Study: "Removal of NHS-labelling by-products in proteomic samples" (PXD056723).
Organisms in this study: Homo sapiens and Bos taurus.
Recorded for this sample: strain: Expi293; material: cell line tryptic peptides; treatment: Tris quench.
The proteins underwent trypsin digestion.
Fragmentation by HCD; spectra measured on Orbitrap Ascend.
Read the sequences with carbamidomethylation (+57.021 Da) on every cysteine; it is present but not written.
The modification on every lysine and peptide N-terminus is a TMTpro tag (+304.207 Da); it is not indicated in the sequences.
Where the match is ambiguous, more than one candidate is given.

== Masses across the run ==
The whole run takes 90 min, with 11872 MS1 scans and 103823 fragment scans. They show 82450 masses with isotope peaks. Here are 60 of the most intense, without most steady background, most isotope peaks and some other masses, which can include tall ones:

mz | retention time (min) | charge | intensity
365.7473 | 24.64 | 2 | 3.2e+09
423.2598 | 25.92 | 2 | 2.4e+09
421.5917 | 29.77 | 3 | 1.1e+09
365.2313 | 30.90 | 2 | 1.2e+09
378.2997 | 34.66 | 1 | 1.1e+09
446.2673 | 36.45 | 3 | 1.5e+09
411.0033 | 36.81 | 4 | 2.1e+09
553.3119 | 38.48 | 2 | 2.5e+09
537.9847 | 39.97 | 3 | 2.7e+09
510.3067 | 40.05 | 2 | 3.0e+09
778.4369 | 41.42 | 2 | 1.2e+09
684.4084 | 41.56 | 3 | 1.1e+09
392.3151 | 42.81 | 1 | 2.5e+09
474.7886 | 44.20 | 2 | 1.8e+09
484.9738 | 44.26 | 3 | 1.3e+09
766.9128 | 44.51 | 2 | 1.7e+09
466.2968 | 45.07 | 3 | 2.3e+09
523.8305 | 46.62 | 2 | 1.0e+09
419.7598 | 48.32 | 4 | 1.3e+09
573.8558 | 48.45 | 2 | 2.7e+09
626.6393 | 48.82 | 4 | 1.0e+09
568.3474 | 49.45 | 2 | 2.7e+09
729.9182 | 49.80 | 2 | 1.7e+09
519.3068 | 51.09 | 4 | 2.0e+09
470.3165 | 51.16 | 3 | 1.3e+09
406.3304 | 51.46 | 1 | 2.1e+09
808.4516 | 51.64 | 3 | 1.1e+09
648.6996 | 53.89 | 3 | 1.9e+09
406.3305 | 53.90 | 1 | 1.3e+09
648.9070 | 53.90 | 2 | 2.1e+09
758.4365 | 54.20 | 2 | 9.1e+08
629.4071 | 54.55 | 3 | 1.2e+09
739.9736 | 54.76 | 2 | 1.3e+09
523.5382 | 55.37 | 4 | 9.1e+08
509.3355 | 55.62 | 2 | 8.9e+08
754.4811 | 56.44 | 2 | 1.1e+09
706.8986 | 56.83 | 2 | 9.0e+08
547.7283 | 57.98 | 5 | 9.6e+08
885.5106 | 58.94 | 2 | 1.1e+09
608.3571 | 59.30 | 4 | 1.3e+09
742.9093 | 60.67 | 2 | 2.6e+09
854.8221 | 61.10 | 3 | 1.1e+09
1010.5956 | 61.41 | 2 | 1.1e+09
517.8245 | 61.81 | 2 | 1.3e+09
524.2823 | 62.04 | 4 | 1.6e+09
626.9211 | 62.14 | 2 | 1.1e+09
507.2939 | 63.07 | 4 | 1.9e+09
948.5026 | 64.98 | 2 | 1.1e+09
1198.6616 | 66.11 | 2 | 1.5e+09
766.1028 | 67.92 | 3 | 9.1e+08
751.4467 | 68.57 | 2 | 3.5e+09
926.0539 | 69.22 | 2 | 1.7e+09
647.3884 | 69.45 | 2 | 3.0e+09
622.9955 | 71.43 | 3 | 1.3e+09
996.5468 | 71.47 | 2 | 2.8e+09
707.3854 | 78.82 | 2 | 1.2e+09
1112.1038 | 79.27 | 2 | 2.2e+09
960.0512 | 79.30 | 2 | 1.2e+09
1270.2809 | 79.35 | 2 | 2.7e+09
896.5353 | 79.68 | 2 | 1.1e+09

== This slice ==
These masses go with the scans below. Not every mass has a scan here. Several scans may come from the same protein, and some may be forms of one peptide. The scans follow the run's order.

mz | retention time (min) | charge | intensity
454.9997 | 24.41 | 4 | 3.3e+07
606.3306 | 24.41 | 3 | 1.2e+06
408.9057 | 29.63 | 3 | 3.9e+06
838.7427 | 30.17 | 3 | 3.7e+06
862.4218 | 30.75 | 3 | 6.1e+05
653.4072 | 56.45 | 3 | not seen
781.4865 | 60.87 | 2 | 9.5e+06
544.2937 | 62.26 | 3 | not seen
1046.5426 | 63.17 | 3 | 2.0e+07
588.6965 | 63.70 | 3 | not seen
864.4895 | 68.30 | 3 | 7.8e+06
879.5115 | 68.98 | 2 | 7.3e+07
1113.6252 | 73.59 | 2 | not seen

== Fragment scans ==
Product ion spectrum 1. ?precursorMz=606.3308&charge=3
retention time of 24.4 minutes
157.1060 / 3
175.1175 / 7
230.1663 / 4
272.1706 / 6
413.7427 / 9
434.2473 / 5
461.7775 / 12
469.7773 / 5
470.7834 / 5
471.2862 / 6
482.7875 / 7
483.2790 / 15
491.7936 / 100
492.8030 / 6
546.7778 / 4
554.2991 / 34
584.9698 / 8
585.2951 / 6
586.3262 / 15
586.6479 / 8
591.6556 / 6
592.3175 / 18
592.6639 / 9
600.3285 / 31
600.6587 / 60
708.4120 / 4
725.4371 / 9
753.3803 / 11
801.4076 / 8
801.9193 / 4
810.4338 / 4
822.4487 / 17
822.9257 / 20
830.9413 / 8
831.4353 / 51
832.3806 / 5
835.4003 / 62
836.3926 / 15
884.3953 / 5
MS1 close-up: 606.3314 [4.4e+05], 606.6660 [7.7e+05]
Fragment annotation: y1-H2O = 157.11, y1 = 175.12, y2 = 272.17, b1 = 434.25, y8-H2O^2 = 482.79, y8-NH3^2 = 483.28, y8^2 = 491.79, b8^2 = 546.78, b3 = 592.32, prec-H2O^3 = 600.33, prec-NH3^3 = 600.66, y6-NH3 = 708.41, y6 = 725.44, b6 = 835.40
Peptide call: ESAGADTRPTVRPR
Match confidence: probable
Other contenders: none in contention
Protein: NADH dehydrogenase [ubiquinone] iron-sulfur protein 3, mitochondrial (NDUFS3, O75489)

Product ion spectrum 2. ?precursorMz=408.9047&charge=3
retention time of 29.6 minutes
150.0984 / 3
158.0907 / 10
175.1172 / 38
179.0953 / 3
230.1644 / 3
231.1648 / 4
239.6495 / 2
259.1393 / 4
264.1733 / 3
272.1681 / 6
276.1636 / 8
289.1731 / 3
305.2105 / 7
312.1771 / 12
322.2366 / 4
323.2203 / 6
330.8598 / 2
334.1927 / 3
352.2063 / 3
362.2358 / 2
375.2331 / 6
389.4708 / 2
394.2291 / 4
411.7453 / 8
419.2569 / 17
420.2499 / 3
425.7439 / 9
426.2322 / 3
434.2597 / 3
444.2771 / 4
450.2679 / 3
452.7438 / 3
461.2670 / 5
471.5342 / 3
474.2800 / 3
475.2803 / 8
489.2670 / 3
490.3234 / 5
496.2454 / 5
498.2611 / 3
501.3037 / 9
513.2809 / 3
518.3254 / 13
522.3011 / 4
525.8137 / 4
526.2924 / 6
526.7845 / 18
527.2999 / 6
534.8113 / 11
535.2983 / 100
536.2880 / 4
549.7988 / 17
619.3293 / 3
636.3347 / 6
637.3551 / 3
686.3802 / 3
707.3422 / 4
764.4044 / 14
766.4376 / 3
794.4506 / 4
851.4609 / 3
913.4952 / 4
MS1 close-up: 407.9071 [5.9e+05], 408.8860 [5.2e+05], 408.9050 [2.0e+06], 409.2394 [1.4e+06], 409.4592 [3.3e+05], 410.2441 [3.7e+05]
Fragment annotation: y1-NH3 = 158.09, y1 = 175.12, b1^2 = 231.16, y2-NH3 = 259.14, y2 = 276.16, whole tag = 305.21, b4^2 = 352.21, y3 = 375.23, b5^2 = 425.74, b6^2 = 475.28, b2-NH3 = 501.30, b2 = 518.33, y4 = 522.30, b7^2 = 525.81, y5-NH3 = 619.33, y5 = 636.33, b4-NH3 = 686.38, y7 = 764.40
Peptide call: RGANFVTR
Match confidence: secure
Other contenders: none in contention
Protein: GDP-mannose 4,6 dehydratase (GMDS, O60547)

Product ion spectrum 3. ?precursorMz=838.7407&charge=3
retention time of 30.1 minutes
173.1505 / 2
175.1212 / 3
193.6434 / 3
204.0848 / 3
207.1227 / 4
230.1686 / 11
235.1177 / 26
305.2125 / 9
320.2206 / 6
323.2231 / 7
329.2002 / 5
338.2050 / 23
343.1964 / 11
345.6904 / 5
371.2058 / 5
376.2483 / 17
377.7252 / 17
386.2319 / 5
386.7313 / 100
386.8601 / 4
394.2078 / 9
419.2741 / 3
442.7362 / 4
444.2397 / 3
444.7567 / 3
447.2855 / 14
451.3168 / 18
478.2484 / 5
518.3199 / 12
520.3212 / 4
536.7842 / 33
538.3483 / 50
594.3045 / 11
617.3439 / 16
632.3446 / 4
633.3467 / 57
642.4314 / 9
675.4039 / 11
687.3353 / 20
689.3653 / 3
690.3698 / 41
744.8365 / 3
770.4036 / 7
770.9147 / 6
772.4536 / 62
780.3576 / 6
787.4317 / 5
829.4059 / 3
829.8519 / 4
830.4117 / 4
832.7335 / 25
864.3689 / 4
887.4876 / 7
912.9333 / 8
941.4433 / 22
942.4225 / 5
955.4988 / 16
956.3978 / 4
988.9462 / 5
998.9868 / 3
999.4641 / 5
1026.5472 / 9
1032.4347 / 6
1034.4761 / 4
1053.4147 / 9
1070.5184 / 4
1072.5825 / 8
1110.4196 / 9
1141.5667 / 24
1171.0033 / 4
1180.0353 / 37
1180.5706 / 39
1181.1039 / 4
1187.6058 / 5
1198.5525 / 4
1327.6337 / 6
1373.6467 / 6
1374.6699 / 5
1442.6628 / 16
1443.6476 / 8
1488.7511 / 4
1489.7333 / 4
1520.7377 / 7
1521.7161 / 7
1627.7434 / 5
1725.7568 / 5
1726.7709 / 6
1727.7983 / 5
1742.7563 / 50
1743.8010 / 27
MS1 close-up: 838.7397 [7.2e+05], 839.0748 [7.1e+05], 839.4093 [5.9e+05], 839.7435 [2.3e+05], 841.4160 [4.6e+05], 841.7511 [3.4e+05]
Fragment annotation: PH-CO internal = 207.12, PH internal = 235.12, whole tag = 305.21, y3-H2O^2 = 329.20, y3^2 = 338.21, b1 = 376.25, y4-H2O^2 = 377.73, y4^2 = 386.73, y5^2 = 444.24, b2 = 447.29, y1 = 451.32, b3 = 518.32, y7^2 = 536.78, y2 = 538.35, y8^2 = 594.30, b4 = 633.35, y3 = 675.40, y10^2 = 687.34, b5 = 690.37, y11^2 = 744.84, y4 = 772.45, y12^2 = 780.36, b6 = 787.43, prec-H2O^3 = 832.73, y5 = 887.49, y15^2 = 912.93, y16^2 = 941.44, b8 = 955.50, b18^2 = 988.95, b9 = 1026.55, y18^2 = 1034.48, y7 = 1072.58, b10 = 1141.57, b11-H2O = 1180.57, y8 = 1187.61, b12 = 1327.63, y10 = 1373.65, b13 = 1442.66, b15 = 1627.74, b16-NH3 = 1725.76, b16-NH3 M+1 = 1726.77, y14 = 1727.80, b16 = 1742.76
Peptide call: AAADGPPAADGEDGQDPHSK
Match confidence: secure
Other contenders: none in contention
Protein: Thioredoxin domain-containing protein 5 (TXNDC5, Q8NBS9)

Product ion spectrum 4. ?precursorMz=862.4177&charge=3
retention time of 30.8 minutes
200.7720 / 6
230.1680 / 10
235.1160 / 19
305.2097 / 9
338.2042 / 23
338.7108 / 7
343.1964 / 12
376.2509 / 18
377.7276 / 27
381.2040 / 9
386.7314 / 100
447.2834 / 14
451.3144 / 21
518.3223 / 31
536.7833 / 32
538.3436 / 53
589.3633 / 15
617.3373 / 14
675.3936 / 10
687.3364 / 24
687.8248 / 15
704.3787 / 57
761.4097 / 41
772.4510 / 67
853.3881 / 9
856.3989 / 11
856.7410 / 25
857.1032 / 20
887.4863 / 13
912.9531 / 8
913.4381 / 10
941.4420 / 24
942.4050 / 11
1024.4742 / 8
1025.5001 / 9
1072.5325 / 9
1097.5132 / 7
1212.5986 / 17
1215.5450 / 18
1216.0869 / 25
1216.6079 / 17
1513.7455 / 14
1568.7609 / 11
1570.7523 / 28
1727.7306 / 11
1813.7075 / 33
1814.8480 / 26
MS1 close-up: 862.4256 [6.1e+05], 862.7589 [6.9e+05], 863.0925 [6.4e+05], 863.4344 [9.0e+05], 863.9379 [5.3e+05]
Relative to scan 3, the neutral mass is about 71.03 Da heavier. Shared peaks include that scan's y3^2, y4, y4^2, y5, y7^2, y10^2, y15^2 and y16^2. Shifted by that mass, divided by the ion's charge: that scan's b4 to 704.38 (b5 here), b5 to 761.41 (b6 here), b10 to 1212.60 (b11 here), b18^2 to 1024.47 (b19^2 here).
Fragment annotation: PH internal = 235.12, whole tag = 305.21, y3^2 = 338.20, b1 = 376.25, y4-H2O^2 = 377.73, y4^2 = 386.73, b2 = 447.28, y1 = 451.31, b3 = 518.32, y7^2 = 536.78, y2 = 538.34, b4 = 589.36, y3 = 675.39, y10^2 = 687.34, b5 = 704.38, b6 = 761.41, y4 = 772.45, prec-NH3^3 = 856.74, y5 = 887.49, y15^2 = 912.95, y16^2 = 941.44, b19^2 = 1024.47, b11 = 1212.60, b15 = 1570.75
Peptide call: AAAADGPPAADGEDGQDPHSK
Match confidence: secure
Other contenders: none in contention
Protein: Thioredoxin domain-containing protein 5 (TXNDC5, Q8NBS9)

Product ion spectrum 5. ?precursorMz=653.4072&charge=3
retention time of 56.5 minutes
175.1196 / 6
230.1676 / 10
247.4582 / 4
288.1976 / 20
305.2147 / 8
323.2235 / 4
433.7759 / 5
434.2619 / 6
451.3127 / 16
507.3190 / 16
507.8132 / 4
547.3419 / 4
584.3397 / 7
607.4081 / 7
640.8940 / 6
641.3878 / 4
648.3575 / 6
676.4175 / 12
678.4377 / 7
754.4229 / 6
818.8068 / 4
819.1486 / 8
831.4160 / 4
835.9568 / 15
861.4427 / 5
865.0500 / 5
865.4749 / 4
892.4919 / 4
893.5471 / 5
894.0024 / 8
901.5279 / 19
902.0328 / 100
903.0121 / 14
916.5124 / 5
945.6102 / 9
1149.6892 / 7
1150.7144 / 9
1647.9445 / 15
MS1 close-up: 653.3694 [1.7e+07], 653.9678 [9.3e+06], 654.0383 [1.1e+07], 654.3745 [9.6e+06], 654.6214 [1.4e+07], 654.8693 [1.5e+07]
Fragment annotation: whole tag = 305.21, b2^2 = 433.78, y1 = 451.31, b3^2 = 507.32, y3 = 607.41, b6^2 = 640.89, b7^2 = 676.42, y4 = 678.44, y7 = 945.61, b5-H2O = 1149.69
Peptide call: KEFPGLAGVK
Match confidence: secure
Other contenders: none in contention
Protein: Thioredoxin domain-containing protein 5 (TXNDC5, Q8NBS9)

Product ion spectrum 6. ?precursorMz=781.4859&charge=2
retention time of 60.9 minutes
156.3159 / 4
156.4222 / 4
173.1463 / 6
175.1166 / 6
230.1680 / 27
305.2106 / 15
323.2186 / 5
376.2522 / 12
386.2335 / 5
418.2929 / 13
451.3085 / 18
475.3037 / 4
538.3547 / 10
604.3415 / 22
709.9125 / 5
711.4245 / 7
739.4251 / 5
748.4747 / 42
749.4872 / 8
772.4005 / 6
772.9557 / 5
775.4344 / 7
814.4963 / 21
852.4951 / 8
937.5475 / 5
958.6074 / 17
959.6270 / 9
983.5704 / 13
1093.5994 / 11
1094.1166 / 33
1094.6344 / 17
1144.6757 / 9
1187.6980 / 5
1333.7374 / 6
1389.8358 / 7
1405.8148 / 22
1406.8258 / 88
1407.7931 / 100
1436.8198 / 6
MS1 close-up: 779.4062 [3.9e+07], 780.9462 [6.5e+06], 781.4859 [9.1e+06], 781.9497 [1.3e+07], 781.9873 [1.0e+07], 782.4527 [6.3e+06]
Fragment annotation: whole tag = 305.21, b1 = 418.29, y1 = 451.31, y2 = 538.35, y4 = 748.47, prec-NH3^2 = 772.96, b5 = 814.50, y6 = 958.61, y8 = 1144.68
Peptide call: LGEPIPISK
Match confidence: probable
Other contenders: none in contention
Protein: Fumarylacetoacetase (FAH, P16930)

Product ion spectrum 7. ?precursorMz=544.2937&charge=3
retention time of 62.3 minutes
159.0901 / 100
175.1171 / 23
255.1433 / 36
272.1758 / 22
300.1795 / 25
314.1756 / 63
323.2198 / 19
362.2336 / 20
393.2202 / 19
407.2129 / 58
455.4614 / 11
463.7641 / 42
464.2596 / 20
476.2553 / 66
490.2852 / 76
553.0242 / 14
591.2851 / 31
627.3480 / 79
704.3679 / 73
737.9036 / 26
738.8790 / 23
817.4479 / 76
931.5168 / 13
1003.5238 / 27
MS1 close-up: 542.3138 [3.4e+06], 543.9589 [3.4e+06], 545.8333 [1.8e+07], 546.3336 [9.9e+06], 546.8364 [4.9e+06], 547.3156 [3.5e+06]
Fragment annotation: imm W = 159.09, y1 = 175.12, y2-NH3 = 255.14, y2 = 272.18, b3^2 = 314.18, b1 = 362.23, b4^2 = 407.21, b5^2 = 463.76, y4 = 476.26, b2 = 490.29, y5 = 591.29, b3 = 627.35, y6 = 704.37, y7 = 817.45, y8 = 1003.52
Peptide call: GQHWLLDGFPR via the M+1 peak
Match confidence: probable
Other contenders: none in contention
Protein: Adenylate kinase 4, mitochondrial (AK4, P27144)

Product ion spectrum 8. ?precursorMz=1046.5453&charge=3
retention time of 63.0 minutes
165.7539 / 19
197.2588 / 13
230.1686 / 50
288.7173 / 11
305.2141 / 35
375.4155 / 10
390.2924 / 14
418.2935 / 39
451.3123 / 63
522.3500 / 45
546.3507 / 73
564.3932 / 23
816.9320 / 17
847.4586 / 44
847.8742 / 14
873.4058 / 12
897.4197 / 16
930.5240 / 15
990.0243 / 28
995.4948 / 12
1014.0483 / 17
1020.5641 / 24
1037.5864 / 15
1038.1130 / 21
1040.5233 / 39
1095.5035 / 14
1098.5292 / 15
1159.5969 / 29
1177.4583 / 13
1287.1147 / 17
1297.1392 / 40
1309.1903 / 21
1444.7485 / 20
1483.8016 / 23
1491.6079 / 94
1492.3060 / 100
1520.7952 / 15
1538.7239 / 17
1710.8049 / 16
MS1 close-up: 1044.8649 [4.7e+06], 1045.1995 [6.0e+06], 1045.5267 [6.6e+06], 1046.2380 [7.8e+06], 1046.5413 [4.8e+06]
Fragment annotation: a1 = 390.29, b1 = 418.29, y1 = 451.31, y2 = 522.35, b2 = 546.35, y9^2 = 847.46, b5 = 930.52, y12^2 = 990.02, b12^2 = 1020.56, prec-H2O^3 = 1040.52, y7 = 1098.53, b7 = 1159.60, b10 = 1444.75
Peptide call: LQPTWNDLGDKYNSMEDAK
Match confidence: probable
Other contenders: none in contention
Protein: Thioredoxin domain-containing protein 5 (TXNDC5, Q8NBS9)

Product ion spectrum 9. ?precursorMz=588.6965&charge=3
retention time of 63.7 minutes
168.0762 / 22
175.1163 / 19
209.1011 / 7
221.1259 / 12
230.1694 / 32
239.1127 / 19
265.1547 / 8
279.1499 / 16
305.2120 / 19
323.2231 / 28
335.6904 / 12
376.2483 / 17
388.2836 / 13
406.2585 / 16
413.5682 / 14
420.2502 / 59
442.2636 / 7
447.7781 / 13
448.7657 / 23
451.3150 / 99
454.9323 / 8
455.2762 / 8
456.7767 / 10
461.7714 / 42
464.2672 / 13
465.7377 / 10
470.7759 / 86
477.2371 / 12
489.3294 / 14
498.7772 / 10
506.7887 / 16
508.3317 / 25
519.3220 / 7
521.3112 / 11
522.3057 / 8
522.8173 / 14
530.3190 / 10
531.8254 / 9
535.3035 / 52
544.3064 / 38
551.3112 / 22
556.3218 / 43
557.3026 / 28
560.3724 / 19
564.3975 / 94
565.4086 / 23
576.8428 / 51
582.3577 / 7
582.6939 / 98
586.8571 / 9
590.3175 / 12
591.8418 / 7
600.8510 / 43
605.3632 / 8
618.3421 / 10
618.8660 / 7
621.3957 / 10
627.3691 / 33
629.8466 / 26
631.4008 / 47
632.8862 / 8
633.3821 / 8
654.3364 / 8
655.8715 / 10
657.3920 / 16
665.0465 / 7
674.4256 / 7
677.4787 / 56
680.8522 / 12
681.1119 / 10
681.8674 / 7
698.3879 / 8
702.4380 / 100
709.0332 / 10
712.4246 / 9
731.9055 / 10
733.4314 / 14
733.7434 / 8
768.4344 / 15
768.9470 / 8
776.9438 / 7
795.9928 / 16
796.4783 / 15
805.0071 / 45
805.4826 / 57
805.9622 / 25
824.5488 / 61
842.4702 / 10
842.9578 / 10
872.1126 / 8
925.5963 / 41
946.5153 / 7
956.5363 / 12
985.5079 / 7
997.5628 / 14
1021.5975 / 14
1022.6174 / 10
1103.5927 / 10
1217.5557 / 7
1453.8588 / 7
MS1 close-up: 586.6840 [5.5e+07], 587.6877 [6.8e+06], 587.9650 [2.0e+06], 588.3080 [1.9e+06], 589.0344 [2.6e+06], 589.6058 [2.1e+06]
Fragment annotation: AH internal = 209.10, HT internal = 239.11, whole tag = 305.21, b1 = 376.25, b6^2 = 420.25, y1 = 451.32, b7-H2O^2 = 461.77, b7^2 = 470.78, b2 = 489.33, y6-H2O^2 = 522.82, y6^2 = 531.83, b8-H2O^2 = 535.30, b8^2 = 544.31, b3 = 560.37, y2 = 564.40, prec-H2O^3 = 582.69, b9-H2O^2 = 591.84, b9^2 = 600.85, b4 = 631.40, b10^2 = 657.39, y3 = 677.48, b5 = 702.44, y4 = 824.55, y5 = 925.60
Peptide call: AIAAAHTFLLK
Match confidence: secure
Other contenders: none in contention
Protein: Cartilage-associated protein (CRTAP, O75718)

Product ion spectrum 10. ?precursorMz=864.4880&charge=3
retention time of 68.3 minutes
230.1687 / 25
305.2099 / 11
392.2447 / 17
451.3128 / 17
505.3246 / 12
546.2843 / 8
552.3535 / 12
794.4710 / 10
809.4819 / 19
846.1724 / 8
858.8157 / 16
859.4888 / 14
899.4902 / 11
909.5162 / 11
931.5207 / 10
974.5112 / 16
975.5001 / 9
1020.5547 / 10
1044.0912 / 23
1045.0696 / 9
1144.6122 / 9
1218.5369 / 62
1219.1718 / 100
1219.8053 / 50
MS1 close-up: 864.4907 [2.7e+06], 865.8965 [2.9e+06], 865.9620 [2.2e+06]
Fragment annotation: whole tag = 305.21, b1 = 392.24, y1 = 451.31, b2 = 505.32, y2 = 552.35, y8^2 = 809.48, prec-NH3^3 = 858.82, b6 = 859.49, b11^2 = 899.49, y5 = 909.52, y10^2 = 931.52, b7 = 974.51, b13^2 = 1020.55, y13^2 = 1044.09
Peptide call: SLPGAEDYIKDLETK
Match confidence: secure
Other contenders: none in contention
Protein: Cartilage-associated protein (CRTAP, O75718)

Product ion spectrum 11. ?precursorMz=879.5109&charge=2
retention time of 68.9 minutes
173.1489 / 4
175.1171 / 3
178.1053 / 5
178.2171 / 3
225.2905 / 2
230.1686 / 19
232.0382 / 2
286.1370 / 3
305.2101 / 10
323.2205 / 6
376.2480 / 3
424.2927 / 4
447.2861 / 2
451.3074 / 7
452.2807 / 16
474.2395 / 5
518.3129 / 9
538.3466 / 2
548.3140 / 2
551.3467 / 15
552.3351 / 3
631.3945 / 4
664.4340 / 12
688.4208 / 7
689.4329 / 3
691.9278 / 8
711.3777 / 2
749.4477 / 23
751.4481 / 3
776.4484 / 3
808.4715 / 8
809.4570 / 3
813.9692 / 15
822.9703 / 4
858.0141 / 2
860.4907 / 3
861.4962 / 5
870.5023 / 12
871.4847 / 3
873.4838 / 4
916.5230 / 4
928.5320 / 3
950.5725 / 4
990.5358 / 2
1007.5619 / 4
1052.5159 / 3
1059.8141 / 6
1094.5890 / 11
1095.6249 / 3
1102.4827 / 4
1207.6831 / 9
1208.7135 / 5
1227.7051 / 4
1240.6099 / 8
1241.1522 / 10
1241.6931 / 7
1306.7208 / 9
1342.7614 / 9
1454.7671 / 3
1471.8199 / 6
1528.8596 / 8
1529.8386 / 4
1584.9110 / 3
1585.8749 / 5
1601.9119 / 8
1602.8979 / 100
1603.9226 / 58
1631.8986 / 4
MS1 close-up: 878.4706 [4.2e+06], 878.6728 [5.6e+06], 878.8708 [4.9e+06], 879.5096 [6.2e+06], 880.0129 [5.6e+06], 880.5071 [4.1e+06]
Fragment annotation: a1 = 424.29, b1 = 452.28, b2 = 551.35, b3 = 664.43, b7^2 = 691.93, b8^2 = 749.45, y4 = 808.47, b9^2 = 813.97, y5-H2O = 861.50, prec-H2O^2 = 870.50, b6 = 950.57, y6-NH3 = 990.54, y6 = 1007.56, y7 = 1094.59, y8 = 1207.68
Peptide call: FVLSQAKDEL
Match confidence: secure
Other contenders: none in contention
Protein: Thioredoxin domain-containing protein 5 (TXNDC5, Q8NBS9)

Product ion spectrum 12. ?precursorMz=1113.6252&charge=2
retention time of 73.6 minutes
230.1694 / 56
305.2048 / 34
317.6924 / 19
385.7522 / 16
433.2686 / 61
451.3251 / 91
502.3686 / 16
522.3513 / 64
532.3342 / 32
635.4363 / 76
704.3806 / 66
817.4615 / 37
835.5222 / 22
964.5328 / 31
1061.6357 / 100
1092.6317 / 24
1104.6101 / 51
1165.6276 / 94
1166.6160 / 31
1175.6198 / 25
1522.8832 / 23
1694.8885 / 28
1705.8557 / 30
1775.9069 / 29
Fragment annotation: b1 = 433.27, y1 = 451.33, y2 = 522.35, b2 = 532.33, y3 = 635.44, b4 = 704.38, b5 = 817.46, b6 = 964.53, y7 = 1061.64, prec-H2O^2 = 1104.61, b8 = 1165.63, y11 = 1522.88, y13 = 1694.89, b14 = 1775.91
Peptide call: QVGDIFSNPETVLAK
Match confidence: secure
Other contenders: none in contention
Protein: Exocyst complex component 5 (EXOC5, O00471)

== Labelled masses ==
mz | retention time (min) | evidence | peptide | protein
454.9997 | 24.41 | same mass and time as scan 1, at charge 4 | ESAGADTRPTVRPR | NDUFS3
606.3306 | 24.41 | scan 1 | ESAGADTRPTVRPR | NDUFS3
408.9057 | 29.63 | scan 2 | RGANFVTR | GMDS
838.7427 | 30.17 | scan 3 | AAADGPPAADGEDGQDPHSK | TXNDC5
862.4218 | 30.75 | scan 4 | AAAADGPPAADGEDGQDPHSK | TXNDC5
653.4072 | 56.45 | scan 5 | KEFPGLAGVK | TXNDC5
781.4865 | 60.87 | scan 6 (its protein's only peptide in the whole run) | LGEPIPISK | FAH (rests on one peptide)
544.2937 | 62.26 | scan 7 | GQHWLLDGFPR via the M+1 peak | AK4
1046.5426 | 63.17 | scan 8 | LQPTWNDLGDKYNSMEDAK | TXNDC5
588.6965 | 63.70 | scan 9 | AIAAAHTFLLK | CRTAP
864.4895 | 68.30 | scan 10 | SLPGAEDYIKDLETK | CRTAP
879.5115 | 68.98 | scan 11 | FVLSQAKDEL | TXNDC5
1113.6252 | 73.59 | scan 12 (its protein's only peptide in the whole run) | QVGDIFSNPETVLAK | EXOC5 (rests on one peptide)

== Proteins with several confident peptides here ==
- Scans 3, 4, 5, 8 and 11: 5 peptides of Thioredoxin domain-containing protein 5 (TXNDC5, Q8NBS9). These scans cover residues 43-63, 95-113, 366-375 and 423-432 of its 432 residues.
- Scans 9 and 10: 2 peptides of Cartilage-associated protein (CRTAP, O75718). These scans cover residues 164-174 and 190-204 of its 401 residues.